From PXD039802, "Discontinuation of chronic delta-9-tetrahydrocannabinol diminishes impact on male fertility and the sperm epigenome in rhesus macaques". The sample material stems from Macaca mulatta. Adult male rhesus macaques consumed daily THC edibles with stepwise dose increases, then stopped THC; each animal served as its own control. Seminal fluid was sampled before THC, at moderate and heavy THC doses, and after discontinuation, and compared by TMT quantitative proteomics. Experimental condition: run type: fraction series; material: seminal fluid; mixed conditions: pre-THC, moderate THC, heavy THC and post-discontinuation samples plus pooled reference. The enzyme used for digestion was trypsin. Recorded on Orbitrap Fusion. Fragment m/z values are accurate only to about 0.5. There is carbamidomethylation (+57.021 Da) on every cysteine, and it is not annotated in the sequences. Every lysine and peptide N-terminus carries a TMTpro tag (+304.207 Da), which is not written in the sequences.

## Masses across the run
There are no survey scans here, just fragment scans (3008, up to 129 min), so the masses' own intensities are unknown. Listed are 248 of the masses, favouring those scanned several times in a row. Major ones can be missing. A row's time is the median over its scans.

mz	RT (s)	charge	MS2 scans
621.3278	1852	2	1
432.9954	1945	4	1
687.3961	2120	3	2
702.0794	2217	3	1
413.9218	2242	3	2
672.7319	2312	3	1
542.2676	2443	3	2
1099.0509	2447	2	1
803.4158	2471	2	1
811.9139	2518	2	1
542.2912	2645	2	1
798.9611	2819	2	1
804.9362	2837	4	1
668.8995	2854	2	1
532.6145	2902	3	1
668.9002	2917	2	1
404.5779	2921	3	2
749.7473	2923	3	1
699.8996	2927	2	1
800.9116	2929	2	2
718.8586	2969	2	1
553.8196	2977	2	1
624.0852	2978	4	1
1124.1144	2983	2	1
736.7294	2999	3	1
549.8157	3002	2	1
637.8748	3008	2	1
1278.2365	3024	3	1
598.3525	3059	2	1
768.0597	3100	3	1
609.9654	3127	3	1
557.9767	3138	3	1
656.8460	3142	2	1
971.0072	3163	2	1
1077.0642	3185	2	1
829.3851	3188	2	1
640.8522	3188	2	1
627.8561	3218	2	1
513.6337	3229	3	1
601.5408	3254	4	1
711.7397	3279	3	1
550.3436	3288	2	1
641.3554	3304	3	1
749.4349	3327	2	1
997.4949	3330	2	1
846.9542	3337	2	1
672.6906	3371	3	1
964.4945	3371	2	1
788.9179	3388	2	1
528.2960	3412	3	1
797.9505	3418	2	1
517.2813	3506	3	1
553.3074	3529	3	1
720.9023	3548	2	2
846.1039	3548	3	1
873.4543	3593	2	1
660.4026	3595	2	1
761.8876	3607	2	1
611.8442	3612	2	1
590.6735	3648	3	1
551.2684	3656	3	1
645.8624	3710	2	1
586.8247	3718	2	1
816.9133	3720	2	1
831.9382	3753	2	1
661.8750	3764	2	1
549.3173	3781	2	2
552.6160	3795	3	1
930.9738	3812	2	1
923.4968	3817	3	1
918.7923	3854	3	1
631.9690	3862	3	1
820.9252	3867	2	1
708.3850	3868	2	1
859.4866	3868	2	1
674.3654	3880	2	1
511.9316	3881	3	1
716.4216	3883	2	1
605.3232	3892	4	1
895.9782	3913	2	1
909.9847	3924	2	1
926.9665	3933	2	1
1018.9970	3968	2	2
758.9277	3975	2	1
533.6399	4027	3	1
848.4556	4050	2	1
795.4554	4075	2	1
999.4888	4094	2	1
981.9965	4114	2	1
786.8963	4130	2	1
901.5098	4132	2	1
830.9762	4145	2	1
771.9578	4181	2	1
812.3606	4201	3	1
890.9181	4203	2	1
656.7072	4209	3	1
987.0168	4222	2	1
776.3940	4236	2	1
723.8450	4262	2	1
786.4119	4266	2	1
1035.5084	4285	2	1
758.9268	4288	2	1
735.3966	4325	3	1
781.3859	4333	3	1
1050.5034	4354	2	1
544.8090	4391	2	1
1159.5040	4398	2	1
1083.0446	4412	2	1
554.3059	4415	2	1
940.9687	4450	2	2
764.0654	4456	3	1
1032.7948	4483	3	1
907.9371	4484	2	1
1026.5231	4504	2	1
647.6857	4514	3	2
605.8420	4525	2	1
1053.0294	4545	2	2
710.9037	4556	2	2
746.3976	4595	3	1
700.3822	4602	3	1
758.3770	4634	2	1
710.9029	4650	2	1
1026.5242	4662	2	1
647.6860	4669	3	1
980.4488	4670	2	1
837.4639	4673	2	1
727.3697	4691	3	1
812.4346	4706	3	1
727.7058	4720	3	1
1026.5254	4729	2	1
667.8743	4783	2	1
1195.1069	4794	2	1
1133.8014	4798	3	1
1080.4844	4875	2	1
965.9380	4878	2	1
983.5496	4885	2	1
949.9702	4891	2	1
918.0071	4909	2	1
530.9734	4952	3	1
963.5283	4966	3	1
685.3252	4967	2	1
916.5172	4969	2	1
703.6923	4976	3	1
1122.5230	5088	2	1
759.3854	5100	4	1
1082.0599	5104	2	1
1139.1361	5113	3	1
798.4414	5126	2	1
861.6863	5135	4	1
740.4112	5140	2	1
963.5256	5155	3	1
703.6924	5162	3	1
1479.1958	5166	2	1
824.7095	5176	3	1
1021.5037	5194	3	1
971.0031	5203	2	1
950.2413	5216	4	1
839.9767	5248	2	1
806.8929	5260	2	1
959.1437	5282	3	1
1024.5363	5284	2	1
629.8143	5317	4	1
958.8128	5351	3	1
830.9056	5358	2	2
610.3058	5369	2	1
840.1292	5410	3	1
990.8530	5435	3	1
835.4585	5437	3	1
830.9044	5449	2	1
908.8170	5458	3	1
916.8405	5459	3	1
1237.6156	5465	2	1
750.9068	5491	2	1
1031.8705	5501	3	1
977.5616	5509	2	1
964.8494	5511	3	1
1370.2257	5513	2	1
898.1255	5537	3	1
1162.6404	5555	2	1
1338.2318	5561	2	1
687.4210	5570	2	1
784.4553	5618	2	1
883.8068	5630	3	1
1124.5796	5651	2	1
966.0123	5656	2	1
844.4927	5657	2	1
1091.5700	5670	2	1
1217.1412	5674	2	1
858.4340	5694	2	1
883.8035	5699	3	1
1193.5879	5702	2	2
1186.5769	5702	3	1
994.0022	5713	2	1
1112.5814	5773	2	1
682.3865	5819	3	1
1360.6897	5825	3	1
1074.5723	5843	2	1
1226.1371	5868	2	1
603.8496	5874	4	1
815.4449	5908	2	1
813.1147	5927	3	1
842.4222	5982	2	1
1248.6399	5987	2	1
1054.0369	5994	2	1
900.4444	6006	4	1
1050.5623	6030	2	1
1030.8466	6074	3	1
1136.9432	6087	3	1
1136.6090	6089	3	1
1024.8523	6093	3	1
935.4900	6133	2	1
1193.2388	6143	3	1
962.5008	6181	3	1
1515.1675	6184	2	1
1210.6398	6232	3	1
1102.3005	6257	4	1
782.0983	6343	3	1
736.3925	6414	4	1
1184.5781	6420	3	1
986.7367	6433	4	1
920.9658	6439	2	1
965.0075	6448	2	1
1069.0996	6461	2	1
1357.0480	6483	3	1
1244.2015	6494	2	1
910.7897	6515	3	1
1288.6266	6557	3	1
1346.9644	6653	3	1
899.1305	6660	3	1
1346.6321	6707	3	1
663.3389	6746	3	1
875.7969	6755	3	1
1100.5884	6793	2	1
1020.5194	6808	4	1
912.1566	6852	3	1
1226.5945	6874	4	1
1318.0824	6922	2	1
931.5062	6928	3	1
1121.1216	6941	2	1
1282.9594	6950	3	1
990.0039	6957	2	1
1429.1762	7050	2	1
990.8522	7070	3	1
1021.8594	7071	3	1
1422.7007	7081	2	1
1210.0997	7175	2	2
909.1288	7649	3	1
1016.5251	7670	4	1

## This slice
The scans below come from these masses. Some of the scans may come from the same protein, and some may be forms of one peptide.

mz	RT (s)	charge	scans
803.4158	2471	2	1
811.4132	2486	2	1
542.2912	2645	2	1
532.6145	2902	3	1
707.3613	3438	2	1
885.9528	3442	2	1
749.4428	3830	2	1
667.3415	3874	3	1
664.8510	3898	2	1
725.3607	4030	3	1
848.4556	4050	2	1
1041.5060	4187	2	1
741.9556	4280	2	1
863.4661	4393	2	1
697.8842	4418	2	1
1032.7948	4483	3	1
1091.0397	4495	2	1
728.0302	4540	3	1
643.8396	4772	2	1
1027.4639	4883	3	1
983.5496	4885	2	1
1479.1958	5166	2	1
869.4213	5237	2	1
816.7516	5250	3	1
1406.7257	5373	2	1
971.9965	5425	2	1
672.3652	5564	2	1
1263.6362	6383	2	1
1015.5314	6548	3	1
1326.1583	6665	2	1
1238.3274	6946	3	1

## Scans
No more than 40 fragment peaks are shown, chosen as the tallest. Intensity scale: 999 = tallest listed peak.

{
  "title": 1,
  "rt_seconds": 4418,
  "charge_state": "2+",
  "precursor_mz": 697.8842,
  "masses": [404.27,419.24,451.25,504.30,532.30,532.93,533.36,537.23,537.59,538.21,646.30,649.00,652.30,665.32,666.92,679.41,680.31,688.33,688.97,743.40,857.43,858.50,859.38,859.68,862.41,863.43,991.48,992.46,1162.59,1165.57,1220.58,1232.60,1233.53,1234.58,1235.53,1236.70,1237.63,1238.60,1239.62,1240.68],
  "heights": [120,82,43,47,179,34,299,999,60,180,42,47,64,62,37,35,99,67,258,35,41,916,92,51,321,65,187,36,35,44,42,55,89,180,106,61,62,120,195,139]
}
Marked peaks:
b1 404.27
b2 533.36
y5 537.23
y6 652.30
precursor-18^2 688.97
b4 743.40
b5 858.50
b5+i 859.38
y8 862.41
y8+i 863.43
y9 991.48
y9+i 992.46
b9 1220.58
Possible peptides:
1. VEPLDFGGTR (near certain)

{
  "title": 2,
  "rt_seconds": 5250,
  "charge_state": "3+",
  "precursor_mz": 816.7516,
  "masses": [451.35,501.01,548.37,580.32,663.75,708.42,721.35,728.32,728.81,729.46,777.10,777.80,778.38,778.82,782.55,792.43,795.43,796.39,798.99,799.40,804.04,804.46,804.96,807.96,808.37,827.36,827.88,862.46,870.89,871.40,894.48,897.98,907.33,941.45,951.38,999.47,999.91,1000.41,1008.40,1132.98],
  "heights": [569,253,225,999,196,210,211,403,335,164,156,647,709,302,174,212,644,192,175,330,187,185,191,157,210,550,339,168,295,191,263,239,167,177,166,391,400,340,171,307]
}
Marked peaks:
y1 451.35
b7^2 548.37
y2 580.32
b9^2 663.75
y3 708.42
b4 721.35
b10^2 728.32
b11^2 777.80
y4 795.43
y4+i 796.39
b12^2 827.36
b13^2 870.89
y5 894.48
b5 907.33
b15^2 999.91
b6 1008.40
Possible peptides:
1. MGVEWTSCAEVVSQEK (near certain)

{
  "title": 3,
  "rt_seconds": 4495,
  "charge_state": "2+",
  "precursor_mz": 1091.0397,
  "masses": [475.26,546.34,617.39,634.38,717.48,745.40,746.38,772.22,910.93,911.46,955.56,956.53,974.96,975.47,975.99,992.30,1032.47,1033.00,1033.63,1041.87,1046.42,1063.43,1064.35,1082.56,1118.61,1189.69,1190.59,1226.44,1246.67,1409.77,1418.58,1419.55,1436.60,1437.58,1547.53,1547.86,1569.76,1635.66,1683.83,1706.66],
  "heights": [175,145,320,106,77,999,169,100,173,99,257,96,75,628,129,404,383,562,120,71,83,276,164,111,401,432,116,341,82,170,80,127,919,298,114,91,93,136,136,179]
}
Marked peaks:
b2 475.26
b3 546.34
b4 617.39
a5 717.48
b5 745.40
b5+i 746.38
y6 772.22
b7 955.56
b7+i 956.53
b15^2 975.47
y8 992.30
b16^2 1032.47
y9-17 1046.42
y9 1063.43
y9+i 1064.35
b8 1118.61
b9 1189.69
b9+i 1190.59
y10 1226.44
b10 1246.67
b11 1409.77
y12-18 1418.58
y12-17 1419.55
y12 1436.60
y12+i 1437.58
b12 1569.76
y14 1635.66
b13 1683.83
y15 1706.66
Possible peptides:
1. GIAAQPLYAGYCNHENV (near certain)

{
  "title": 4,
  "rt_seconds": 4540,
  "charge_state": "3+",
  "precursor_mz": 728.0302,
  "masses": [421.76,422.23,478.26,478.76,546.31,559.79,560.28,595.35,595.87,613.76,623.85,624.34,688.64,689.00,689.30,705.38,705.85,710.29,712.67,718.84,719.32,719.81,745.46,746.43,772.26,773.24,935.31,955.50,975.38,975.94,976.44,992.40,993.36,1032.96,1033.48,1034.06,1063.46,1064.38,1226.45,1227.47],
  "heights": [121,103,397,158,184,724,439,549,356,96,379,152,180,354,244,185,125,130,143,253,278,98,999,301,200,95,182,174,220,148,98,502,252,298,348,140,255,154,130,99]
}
Marked peaks:
b6^2 421.76
b7^2 478.26
b3 546.31
b8^2 559.79
b9^2 595.35
y10^2 613.76
b10^2 623.85
b11^2 705.38
y12^2 719.32
b5 745.46
b5+i 746.43
y6 772.26
y6+i 773.24
y7 935.31
b7 955.50
b15^2 975.94
y8 992.40
y8+i 993.36
b16^2 1032.96
y9 1063.46
y9+i 1064.38
y10 1226.45
y10+i 1227.47
Possible peptides:
1. GIAAQPLYAGYCNHENV selected as M+1 (near certain)

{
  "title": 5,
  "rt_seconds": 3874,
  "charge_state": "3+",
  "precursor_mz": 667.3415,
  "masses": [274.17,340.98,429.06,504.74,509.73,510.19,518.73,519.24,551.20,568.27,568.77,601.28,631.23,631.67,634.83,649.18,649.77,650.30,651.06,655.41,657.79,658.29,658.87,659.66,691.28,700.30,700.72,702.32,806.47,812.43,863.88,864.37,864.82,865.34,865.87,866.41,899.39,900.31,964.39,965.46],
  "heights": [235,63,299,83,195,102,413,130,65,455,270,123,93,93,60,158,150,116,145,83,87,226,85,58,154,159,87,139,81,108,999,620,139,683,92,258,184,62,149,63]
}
Marked peaks:
y2 274.17
b7-18^2 509.73
b7^2 518.73
y9^2 551.20
b8^2 568.27
y5 601.28
b9^2 649.77
b10^2 700.30
y6 702.32
b12^2 806.47
b5 812.43
b13^2 863.88
y7 865.34
b6 899.39
b6+i 900.31
y8 964.39
y8+i 965.46
Possible peptides:
1. GSYSLSHVYTPN[+0.9840]DVR (very likely)

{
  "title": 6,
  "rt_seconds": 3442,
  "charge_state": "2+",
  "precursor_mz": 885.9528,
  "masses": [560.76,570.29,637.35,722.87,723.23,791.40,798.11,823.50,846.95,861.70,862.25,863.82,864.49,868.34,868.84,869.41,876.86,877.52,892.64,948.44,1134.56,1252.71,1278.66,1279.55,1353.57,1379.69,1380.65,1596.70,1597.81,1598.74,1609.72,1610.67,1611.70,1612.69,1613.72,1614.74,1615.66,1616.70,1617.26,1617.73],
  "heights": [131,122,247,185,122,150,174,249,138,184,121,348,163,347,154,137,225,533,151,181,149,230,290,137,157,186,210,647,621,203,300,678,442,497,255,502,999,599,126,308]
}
Marked peaks:
b4 637.35
b5 823.50
precursor-18^2 876.86
y8 948.44
y9 1134.56
b9 1252.71
y11 1278.66
y11+i 1279.55
y12 1379.69
b12 1596.70
b12+i 1597.81
Possible peptides:
1. STGSWSTLQTQDR (near certain)

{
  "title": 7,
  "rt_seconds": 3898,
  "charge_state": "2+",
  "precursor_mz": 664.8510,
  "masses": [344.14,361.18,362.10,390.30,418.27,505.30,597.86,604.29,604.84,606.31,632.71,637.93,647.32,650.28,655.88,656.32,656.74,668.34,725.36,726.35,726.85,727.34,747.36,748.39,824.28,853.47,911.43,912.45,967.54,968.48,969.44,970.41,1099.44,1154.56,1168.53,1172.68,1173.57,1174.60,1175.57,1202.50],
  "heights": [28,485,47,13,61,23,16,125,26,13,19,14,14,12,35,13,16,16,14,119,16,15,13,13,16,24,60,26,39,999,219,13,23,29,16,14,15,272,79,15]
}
Marked peaks:
y2-17 344.14
y2 361.18
y2+i 362.10
b1 418.27
b2 505.30
y4 604.29
precursor-18^2 655.88
b4 725.36
b5 853.47
y7 911.43
y7+i 912.45
b6 968.48
b6+i 969.44
b7 1154.56
Possible peptides:
1. ISYGQDWR (near certain)

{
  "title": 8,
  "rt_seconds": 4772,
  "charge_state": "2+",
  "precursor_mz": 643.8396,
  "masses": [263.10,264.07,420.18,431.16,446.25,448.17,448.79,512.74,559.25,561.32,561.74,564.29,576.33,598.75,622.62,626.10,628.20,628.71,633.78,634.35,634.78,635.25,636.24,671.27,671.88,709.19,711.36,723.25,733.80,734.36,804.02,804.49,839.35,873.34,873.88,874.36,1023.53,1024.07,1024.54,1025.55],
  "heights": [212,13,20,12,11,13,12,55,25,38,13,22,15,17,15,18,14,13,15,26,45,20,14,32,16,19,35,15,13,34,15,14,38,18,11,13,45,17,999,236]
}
Marked peaks:
y2 263.10
y5-17 559.25
b3 564.29
precursor-18^2 634.78
b4 711.36
b5 839.35
b7 1024.54
b7+i 1025.55
Possible peptides:
1. TASFQGQPF (near certain)

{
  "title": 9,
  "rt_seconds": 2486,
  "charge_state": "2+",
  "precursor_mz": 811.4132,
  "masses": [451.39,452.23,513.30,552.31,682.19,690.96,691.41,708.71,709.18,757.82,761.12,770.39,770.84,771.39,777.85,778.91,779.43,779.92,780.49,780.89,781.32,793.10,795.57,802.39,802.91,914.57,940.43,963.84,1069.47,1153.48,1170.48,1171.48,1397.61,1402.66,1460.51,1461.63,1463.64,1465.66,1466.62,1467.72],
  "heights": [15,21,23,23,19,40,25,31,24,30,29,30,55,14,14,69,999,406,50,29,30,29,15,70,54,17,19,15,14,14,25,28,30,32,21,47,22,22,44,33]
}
Marked peaks:
y1 451.39
b1 452.23
y2 552.31
b4-17 779.43
precursor-18^2 802.39
y7 1170.48
b7 1171.48
Possible peptides:
1. M[+15.9949]TENCNTK (near certain)

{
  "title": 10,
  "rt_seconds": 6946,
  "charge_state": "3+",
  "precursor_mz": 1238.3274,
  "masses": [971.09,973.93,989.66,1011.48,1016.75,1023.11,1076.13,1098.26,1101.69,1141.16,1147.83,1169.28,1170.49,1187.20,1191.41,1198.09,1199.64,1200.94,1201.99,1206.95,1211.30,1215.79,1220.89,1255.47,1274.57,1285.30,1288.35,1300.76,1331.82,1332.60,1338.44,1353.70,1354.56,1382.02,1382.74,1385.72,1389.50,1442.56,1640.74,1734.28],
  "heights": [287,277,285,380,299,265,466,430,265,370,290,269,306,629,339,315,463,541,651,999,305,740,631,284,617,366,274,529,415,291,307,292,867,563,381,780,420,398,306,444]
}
Marked peaks:
y18^2 1101.69
b18^2 1147.83
b19^2 1191.41
b20-18^2 1211.30
y21^2 or y9 1274.57
y10 1331.82
b23^2 1382.02
y28^2 1640.74
Possible peptides:
1. EISCDSGLGCQDTLVLIESGPQVSLVLSK (toss-up)

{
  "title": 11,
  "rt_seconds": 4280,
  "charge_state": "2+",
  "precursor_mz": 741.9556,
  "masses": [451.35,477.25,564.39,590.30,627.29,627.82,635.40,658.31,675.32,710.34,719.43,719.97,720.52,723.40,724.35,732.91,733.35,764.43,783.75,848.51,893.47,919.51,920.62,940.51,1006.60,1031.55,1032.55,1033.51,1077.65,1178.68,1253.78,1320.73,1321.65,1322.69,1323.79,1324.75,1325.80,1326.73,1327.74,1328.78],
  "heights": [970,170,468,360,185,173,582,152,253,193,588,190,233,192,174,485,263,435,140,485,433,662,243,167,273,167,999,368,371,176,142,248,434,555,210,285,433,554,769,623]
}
Marked peaks:
y1 451.35
b2 477.25
y2 564.39
b3 590.30
y3 635.40
b4 719.43
precursor-18^2 732.91
y4 764.43
b5 848.51
y5 893.47
b6 919.51
b6+i 920.62
y6 1006.60
b7 1032.55
b7+i 1033.51
y7 1077.65
Possible peptides:
1. TALEEAIK (near certain)

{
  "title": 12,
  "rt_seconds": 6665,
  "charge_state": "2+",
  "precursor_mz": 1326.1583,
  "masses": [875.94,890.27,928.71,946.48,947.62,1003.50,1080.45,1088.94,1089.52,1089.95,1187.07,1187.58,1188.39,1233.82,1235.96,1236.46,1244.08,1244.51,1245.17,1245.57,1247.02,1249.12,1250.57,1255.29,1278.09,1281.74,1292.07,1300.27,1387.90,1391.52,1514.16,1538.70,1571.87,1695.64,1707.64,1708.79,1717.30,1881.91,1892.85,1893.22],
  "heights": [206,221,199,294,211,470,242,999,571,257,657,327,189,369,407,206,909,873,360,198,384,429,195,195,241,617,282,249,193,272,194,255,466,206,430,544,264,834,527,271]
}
Marked peaks: nothing assigned
Possible peptides: not identified

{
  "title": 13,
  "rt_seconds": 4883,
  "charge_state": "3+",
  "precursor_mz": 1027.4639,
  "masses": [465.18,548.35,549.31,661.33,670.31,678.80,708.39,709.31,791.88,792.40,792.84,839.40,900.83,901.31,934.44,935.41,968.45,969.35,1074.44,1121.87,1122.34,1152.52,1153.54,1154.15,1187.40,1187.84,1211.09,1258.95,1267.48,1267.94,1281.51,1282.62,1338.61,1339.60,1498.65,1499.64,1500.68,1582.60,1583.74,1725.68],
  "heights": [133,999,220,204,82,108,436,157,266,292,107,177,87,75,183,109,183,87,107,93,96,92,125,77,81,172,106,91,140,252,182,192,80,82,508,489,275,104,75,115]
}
Marked peaks:
b1 465.18
y2 548.35
y2+i 549.31
b3 661.33
y9^2 678.80
y3 708.39
y3+i 709.31
y11^2 791.88
y4 839.40
y13^2 900.83
b5 934.44
b5+i 935.41
y5 968.45
y5+i 969.35
y16^2 1074.44
b7 1152.52
b18^2 1187.40
b19^2 1267.48
b8 1281.51
y8-17 1282.62
b9 1338.61
y9-17 1339.60
b10 1498.65
b10+i 1499.64
y11 1582.60
y11+i 1583.74
y12-17 1725.68
Possible peptides:
1. CPVCLSMEGCPEGTTEEMCPK (near certain)

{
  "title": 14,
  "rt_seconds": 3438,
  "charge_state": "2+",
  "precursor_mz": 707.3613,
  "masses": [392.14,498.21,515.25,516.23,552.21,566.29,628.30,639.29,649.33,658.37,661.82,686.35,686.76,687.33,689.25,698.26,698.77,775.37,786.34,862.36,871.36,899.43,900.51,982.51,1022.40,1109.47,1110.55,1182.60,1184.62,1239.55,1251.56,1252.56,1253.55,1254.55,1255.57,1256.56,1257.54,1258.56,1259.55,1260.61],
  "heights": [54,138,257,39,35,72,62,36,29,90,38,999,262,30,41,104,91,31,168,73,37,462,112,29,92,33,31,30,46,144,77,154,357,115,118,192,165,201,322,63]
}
Marked peaks:
b1 392.14
y4-17 498.21
y4 515.25
y4+i 516.23
b2 552.21
y5 628.30
b3 639.29
precursor-18^2 698.26
y6 775.37
b4 786.34
y7 862.36
a5 871.36
b5 899.43
b5+i 900.51
y8 1022.40
b7 1110.55
b8 1239.55
Possible peptides:
1. SCSFIPNER (near certain)

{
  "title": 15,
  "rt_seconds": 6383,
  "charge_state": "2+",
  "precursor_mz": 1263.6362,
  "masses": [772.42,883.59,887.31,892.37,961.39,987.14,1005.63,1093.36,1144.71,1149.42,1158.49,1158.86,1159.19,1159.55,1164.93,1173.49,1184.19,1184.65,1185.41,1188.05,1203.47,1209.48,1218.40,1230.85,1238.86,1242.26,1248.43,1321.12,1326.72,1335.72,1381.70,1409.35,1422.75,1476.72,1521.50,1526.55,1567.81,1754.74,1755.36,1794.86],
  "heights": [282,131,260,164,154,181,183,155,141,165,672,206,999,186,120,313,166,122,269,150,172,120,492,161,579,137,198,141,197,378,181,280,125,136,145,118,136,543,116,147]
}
Marked peaks:
y7 772.42
y8 887.31
b6 892.37
b7 1005.63
y10 1149.42
b8-18 1173.49
b9 1248.43
y12 1335.72
y13 1521.50
b13 1754.74
y15 1794.86
Possible peptides:
1. IGGEACLWGEYVDATNLTPR (very likely)

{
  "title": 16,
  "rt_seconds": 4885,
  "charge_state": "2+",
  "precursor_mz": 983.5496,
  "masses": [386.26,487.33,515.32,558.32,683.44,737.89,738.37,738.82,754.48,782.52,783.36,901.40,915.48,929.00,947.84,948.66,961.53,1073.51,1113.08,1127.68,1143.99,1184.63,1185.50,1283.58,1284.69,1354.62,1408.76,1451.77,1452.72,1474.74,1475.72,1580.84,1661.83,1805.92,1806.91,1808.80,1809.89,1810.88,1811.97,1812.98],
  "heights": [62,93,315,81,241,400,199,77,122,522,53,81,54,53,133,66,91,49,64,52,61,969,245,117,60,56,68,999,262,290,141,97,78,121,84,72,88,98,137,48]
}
Marked peaks:
y3 386.26
a2 or y4 487.33
b2 515.32
y5 558.32
b4 683.44
a5 754.48
b5 782.52
b5+i 783.36
y8 901.40
y11 1184.63
y11+i 1185.50
y12 1283.58
y12+i 1284.69
y13 1354.62
b11 1408.76
y14 1451.77
y14+i 1452.72
b13 1580.84
Possible peptides:
1. PLPAVPGELTEATPNR (near certain)

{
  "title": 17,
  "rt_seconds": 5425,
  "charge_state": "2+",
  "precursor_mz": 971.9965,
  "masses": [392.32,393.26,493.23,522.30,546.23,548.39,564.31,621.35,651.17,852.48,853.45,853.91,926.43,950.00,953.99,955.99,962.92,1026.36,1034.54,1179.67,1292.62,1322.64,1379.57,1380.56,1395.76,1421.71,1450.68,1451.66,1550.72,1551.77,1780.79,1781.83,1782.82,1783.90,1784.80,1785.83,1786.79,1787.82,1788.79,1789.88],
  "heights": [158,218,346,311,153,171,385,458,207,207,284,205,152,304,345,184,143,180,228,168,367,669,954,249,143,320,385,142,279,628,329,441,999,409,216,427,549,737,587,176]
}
Marked peaks:
b1 392.32
y3 393.26
b2 493.23
y4 522.30
b3-18 546.23
b3 564.31
b4 621.35
y5 651.17
precursor-18^2 962.92
b9 1179.67
b10 1292.62
y11 1322.64
y12 1379.57
y12+i 1380.56
b11 1421.71
y13 1450.68
y13+i 1451.66
b12 1550.72
y14 1551.77
Possible peptides:
1. STAGPSCTLLEEAFR (near certain)

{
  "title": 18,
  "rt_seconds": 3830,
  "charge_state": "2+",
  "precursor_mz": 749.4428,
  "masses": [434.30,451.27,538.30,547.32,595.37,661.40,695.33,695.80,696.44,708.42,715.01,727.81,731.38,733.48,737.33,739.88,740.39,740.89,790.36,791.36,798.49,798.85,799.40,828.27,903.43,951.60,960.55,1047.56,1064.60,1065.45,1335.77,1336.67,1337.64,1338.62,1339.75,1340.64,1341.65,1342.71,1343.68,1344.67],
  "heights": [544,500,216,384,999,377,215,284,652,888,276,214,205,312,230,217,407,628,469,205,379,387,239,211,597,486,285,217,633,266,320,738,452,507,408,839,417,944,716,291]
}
Marked peaks:
b1 434.30
y1 451.27
y2 538.30
b2 547.32
y3 595.37
b3 661.40
y4 708.42
precursor-18^2 740.39
b4 790.36
b4+i 791.36
b5 903.43
y6 951.60
b6 960.55
b7 1047.56
y7 1064.60
y7+i 1065.45
Possible peptides:
1. ELNELGSK (near certain)

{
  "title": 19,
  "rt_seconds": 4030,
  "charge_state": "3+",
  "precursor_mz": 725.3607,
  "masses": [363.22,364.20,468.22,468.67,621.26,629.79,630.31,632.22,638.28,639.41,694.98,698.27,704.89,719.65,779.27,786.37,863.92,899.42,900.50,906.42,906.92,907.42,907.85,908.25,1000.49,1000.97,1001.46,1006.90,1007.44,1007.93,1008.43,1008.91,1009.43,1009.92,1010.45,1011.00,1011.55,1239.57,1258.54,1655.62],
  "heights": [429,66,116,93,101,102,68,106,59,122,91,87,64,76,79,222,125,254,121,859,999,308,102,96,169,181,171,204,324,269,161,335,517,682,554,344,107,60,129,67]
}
Compared with scan 14, the neutral mass is about 760.35 Da heavier. Recurring here: that scan's b3, b4, b5 and b8.
Marked peaks:
y3 363.22
y8^2 468.22
b3-18 621.26
y11-17^2 or y11-18^2 629.79
y6 632.22
y11^2 638.28
b3 639.41
y12^2 694.98
b9^2 698.27
precursor-18^3 719.65
y7 779.27
b4 786.37
b5 899.42
b5+i 900.50
b13^2 906.92
b15^2 1000.97
b8 1239.57
y11-17 1258.54
Possible peptides:
1. SCSFIPNERFPGDSTR (near certain)

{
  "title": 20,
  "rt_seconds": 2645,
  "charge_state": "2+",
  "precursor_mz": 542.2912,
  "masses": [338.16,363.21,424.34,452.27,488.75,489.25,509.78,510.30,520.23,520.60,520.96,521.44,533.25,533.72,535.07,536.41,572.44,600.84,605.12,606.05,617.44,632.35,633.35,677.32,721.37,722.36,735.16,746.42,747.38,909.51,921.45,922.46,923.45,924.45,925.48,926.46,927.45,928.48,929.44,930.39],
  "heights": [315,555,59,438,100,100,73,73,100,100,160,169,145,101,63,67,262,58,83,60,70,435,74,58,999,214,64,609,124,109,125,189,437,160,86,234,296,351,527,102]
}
Marked peaks:
y3 363.21
a1 424.34
b1 452.27
a2 521.44
precursor-18^2 533.25
y6 632.35
y6+i 633.35
b4 721.37
b4+i 722.36
b6 909.51
Possible peptides:
1. FPGDSTR (near certain)

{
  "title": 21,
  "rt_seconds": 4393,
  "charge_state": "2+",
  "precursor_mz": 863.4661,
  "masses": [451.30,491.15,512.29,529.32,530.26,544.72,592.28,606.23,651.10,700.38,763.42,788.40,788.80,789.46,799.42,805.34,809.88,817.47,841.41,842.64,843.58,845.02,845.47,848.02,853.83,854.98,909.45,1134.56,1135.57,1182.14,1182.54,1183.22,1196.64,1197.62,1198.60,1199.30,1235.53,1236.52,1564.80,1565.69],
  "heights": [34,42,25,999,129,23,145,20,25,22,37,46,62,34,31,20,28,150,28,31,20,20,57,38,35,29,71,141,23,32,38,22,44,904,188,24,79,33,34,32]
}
Marked peaks:
b1 491.15
y5-17 512.29
y5 529.32
y5+i 530.26
b2 592.28
b4-18 799.42
b4 817.47
y9 909.45
y11 1134.56
y11+i 1135.57
b8 1197.62
b8+i 1198.60
y12 1235.53
y12+i 1236.52
Possible peptides:
1. WTPQPPADPGSLR (very likely)

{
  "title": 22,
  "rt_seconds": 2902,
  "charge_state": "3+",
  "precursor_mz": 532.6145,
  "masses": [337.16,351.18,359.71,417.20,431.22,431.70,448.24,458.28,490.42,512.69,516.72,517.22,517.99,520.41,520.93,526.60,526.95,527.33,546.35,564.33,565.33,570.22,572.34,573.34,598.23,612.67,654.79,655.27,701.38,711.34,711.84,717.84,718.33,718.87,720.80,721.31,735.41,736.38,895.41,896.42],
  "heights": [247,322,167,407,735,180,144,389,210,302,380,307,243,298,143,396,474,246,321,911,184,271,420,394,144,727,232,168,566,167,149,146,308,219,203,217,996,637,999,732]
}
Marked peaks:
b4^2 351.18
b5^2 431.22
y7^2 448.24
y4 458.28
b6^2 512.69
y8^2 516.72
precursor-18^3 526.95
b3-18 546.35
b3 564.33
b3+i 565.33
b7^2 570.22
y5 572.34
b8^2 598.23
b9^2 654.79
b4 701.38
b10^2 711.34
y6 735.41
y7 895.41
y7+i 896.42
Possible peptides:
1. GTTHCYNGLLR (near certain)

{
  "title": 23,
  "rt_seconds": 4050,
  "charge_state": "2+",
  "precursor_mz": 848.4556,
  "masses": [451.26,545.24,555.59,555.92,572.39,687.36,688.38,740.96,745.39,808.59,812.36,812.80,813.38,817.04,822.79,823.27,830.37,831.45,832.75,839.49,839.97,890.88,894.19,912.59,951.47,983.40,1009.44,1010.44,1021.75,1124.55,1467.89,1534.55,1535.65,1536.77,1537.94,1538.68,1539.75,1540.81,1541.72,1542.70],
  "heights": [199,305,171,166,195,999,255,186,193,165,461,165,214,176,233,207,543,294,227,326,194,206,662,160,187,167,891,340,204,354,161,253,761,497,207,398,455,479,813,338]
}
Marked peaks:
y7 545.24
b3 572.39
b4 687.36
b4+i 688.38
y9 745.39
precursor-18^2 839.49
b6 951.47
y11 1009.44
y11+i 1010.44
y12 1124.55
Possible peptides:
1. PGLDTYSLGGGGAAR (likely)

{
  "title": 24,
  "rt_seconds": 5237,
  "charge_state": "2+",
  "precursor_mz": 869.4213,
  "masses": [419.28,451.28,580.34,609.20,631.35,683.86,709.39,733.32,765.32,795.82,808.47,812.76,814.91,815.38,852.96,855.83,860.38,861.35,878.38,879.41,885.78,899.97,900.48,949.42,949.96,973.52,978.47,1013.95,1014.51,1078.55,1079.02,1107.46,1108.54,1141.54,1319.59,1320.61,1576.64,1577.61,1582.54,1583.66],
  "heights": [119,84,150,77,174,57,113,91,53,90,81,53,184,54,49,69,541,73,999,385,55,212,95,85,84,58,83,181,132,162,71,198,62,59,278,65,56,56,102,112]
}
Marked peaks:
b1 419.28
y4 609.20
b3 631.35
y5 765.32
y6 878.38
y6+i 879.41
b6 973.52
y8 1107.46
y8+i 1108.54
y10 1319.59
y10+i 1320.61
Possible peptides:
1. NPDNDIRPWCF (near certain)

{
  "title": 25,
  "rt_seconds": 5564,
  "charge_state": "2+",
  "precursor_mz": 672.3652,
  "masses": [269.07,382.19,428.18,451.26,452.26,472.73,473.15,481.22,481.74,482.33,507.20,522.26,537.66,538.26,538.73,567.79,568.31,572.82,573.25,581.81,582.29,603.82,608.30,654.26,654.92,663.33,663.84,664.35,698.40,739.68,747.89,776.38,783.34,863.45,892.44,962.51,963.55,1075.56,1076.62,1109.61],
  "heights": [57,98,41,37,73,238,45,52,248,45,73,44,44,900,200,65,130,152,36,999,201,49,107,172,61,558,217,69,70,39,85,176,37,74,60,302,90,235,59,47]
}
Marked peaks:
y2 269.07
y3 382.19
b1 452.26
y5 568.31
b5 776.38
b6 863.45
y9 892.44
b7 962.51
b7+i 963.55
b8 1075.56
b8+i 1076.62
Possible peptides:
1. M[+15.9949]GPGLSVLSY (near certain)

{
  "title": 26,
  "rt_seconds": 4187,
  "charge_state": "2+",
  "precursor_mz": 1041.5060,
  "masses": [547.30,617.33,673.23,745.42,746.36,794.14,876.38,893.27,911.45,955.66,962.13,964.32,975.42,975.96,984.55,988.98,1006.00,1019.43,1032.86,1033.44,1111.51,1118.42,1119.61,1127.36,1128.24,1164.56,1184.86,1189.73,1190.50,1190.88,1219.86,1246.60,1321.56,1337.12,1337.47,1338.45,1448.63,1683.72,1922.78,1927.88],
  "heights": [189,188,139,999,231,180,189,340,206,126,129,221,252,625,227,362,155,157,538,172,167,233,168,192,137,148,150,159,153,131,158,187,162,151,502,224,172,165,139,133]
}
Against scan 3, this peptide measures about 99.07 Da lighter. Shared peaks include scan 3's b4, b5, b7, b9, b10, b13 and b15^2. Shifted by that mass: scan 3's y6 to 673.23 (y5 here), y8 to 893.27 (y7 here), y9 to 964.32 (y8 here), y10 to 1127.36 (y9 here), y12 to 1337.47 (y11 here).
Marked peaks:
b4 617.33
y5 673.23
b5 745.42
b5+i 746.36
y7 893.27
b7 955.66
y8 964.32
b15^2 975.96
precursor-18^2 1032.86
precursor-17^2 1033.44
y9 1127.36
y9+i 1128.24
b9 1189.73
b10 1246.60
y11 1337.47
y11+i 1338.45
b13 1683.72
Possible peptides:
1. GIAAQPLYAGYCNHEN (near certain)

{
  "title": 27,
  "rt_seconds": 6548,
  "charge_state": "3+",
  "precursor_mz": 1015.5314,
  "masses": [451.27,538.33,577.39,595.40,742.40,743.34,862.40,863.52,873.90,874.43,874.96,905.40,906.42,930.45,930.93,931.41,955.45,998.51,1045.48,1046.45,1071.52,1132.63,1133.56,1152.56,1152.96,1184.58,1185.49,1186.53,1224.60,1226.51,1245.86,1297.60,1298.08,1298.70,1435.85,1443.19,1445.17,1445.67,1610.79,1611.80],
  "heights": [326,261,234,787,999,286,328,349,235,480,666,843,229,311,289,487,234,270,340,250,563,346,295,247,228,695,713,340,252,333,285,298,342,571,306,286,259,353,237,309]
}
Marked peaks:
y1 451.27
b5 862.40
b12^2 874.43
b13^2 931.41
y5 955.45
b16^2 1045.48
y8 1184.58
b19^2 1224.60
b20^2 1298.08
b11 1610.79
Possible peptides:
1. EISEVFPDQ[+0.9840]FIHLGGDEVEFK (toss-up)

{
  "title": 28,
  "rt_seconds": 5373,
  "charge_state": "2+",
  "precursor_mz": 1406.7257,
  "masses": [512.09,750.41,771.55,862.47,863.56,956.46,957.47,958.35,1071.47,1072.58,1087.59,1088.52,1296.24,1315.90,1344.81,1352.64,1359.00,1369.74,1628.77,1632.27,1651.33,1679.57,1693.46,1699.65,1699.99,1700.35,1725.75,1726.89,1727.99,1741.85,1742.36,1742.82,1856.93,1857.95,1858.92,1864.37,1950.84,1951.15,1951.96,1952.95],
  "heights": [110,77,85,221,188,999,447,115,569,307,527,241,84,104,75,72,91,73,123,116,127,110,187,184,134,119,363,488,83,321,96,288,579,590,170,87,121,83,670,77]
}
Marked peaks:
b5 862.47
y9 956.46
y9+i 957.47
y10 1071.47
y10+i 1072.58
b7 1087.59
b7+i 1088.52
y15 or b12 1628.77
y16 1725.75
b13 1741.85
b14 1856.93
b14+i 1857.95
y18 1950.84
Possible peptides:
1. VQGCLPQPGCNLLN[+0.9840]GTQEIGPVR (toss-up)

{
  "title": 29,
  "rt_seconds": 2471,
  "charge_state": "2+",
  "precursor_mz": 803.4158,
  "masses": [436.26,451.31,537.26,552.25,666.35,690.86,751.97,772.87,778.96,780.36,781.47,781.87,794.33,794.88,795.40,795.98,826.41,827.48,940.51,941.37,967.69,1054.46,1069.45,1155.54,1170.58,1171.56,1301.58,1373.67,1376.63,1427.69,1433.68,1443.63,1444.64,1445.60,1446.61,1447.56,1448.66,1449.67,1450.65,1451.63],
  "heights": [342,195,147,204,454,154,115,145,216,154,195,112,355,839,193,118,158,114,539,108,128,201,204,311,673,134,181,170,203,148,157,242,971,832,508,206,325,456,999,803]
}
Compared with scan 9, the neutral mass is about 15.99 Da lighter. The peaks in common include that scan's y1, y2 and y7. Moved by the same mass: that scan's b1 to 436.26, b7 to 1155.54.
Marked peaks:
b1 436.26
y1 451.31
b2 537.26
y2 552.25
b3 or y3 666.35
b4 780.36
precursor-18^2 794.88
y4 826.41
y5 940.51
y5+i 941.37
b6 1054.46
y6 1069.45
b7 1155.54
y7 1170.58
y7+i 1171.56
Possible peptides:
1. MTENCNTK (near certain)

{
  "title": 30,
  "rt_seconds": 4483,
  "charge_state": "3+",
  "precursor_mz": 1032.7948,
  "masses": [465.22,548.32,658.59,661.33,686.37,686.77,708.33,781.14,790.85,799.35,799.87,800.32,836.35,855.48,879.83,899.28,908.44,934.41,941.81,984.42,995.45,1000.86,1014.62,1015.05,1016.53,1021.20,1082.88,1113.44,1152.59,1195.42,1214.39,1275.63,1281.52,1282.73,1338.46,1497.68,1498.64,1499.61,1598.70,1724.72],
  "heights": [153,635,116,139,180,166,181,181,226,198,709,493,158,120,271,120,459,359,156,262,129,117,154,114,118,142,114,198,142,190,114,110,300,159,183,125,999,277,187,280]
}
Against scan 13, the neutral mass is about 15.99 Da heavier. Recurring here: scan 13's b3, b5, b7, b8, b9, b10, y2 and y3. Moved by the same mass, divided by the ion's charge: scan 13's b18^2 to 1195.42, y4 to 855.48, y5 to 984.42, y9^2 to 686.77, y11 to 1598.70.
Marked peaks:
b1 465.22
y2 548.32
b3 661.33
y9^2 686.77
y3 708.33
y11-18^2 790.85
y11^2 799.87
y4 855.48
y12^2 879.83
y13^2 908.44
b5 934.41
b14^2 941.81
y5 984.42
y6 1113.44
b7 1152.59
b18^2 1195.42
y7 1214.39
b8 1281.52
b9 1338.46
b10 1498.64
b10+i 1499.61
y11 1598.70
b12 1724.72
Possible peptides:
1. CPVCLSMEGCPEGTTEEM[+15.9949]CPK (near certain)

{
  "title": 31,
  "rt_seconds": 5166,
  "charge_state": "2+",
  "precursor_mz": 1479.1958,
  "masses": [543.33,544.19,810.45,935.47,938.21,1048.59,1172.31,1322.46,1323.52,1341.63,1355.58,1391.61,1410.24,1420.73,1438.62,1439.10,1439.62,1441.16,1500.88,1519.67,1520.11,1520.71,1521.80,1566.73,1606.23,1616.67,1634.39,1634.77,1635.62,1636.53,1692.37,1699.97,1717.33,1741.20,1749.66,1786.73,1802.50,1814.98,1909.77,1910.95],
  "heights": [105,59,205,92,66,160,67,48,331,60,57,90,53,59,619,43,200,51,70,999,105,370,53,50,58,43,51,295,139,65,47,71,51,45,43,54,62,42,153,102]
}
Marked peaks:
y5 543.33
y8 810.45
b6 935.47
b7 1048.59
b9 1323.52
y13 1391.61
b10-18 1420.73
b10 1438.62
y15 1519.67
b12 1566.73
y16-18 1616.67
y16 1634.77
y16+i 1635.62
y17 1749.66
b14 1786.73
y18 1909.77
y18+i 1910.95
Possible peptides:
1. WSGQTAICDN[+0.9840]GAGYCSNPGIPIGTR (very likely)

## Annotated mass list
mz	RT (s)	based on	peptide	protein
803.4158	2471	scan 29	MTENCNTK	CD177
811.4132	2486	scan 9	M[+15.9949]TENCNTK	CD177
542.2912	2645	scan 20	FPGDSTR	MSMB
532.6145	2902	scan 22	GTTHCYNGLLR	CD177
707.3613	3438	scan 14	SCSFIPNER	MSMB
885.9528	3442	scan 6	STGSWSTLQTQDR	Complement C2 (F6YJW2)
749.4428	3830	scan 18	ELNELGSK	Complement C2 (F6YJW2)
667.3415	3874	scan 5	GSYSLSHVYTPN[+0.9840]DVR	HEXB
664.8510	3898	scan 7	ISYGQDWR	HEXB
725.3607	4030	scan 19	SCSFIPNERFPGDSTR	MSMB
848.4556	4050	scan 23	PGLDTYSLGGGGAAR (uncertain)	NAGLU, if the peptide is right
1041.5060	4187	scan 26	GIAAQPLYAGYCNHEN	HEXB
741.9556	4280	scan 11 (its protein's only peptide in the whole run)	TALEEAIK	TACSTD1 (rests on one peptide)
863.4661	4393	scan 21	WTPQPPADPGSLR	CD177
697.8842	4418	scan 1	VEPLDFGGTR	HEXB
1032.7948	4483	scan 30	CPVCLSMEGCPEGTTEEM[+15.9949]CPK	CD177
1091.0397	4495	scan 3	GIAAQPLYAGYCNHENV	HEXB
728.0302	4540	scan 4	GIAAQPLYAGYCNHENV selected as M+1	HEXB
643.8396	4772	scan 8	TASFQGQPF	NAGLU
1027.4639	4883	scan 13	CPVCLSMEGCPEGTTEEMCPK	CD177
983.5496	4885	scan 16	PLPAVPGELTEATPNR	NAGLU
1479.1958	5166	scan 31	WSGQTAICDN[+0.9840]GAGYCSNPGIPIGTR	Complement C2 (F6YJW2)
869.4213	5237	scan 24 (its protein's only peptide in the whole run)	NPDNDIRPWCF	F12 (rests on one peptide)
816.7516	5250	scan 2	MGVEWTSCAEVVSQEK	Complement C2 (F6YJW2)
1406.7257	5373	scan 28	VQGCLPQPGCNLLN[+0.9840]GTQEIGPVR (uncertain)	CD177, if the peptide is right
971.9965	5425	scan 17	STAGPSCTLLEEAFR	HEXB
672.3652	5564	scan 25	M[+15.9949]GPGLSVLSY	CD177
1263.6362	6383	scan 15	IGGEACLWGEYVDATNLTPR	HEXB
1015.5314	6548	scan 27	EISEVFPDQ[+0.9840]FIHLGGDEVEFK (uncertain)	HEXB, if the peptide is right
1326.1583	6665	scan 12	unassigned	-
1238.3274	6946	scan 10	EISCDSGLGCQDTLVLIESGPQVSLVLSK (uncertain)	CD177, if the peptide is right

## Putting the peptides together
- Scans 1, 3, 4, 5, 7, 15, 17 and 26: 7 peptides of Beta-hexosaminidase (HEXB, A0A5F7ZGX4). These scans cover residues 85-99, 259-273, 455-462, 467-476, 483-502 and 541-557 of its 557 residues. Scan 27 may belong here too.
- Scans 2, 6, 18 and 31: 4 peptides of Complement C2 (C2, F6YJW2). These scans cover residues 269-276, 478-493, 580-592 and 653-677 of its 1265 residues.
- Scans 8 and 16: 2 peptides of Alpha-N-acetylglucosaminidase (NAGLU, A0A5F8AMJ9). These scans cover residues 113-128 and 394-402 of its 743 residues. Scan 23 may belong here too.
- Scans 9, 13, 21, 22, 25, 29 and 30: 5 peptides of CD177 molecule (CD177, F7H098). These scans cover residues 115-124, 144-188 and 223-230 of its 424 residues. Scans 10 and 28 may belong here too.
- Scans 14, 19 and 20: 3 peptides of Beta-microseminoprotein (MSMB, P25142). These scans cover residues 21-36 of its 114 residues.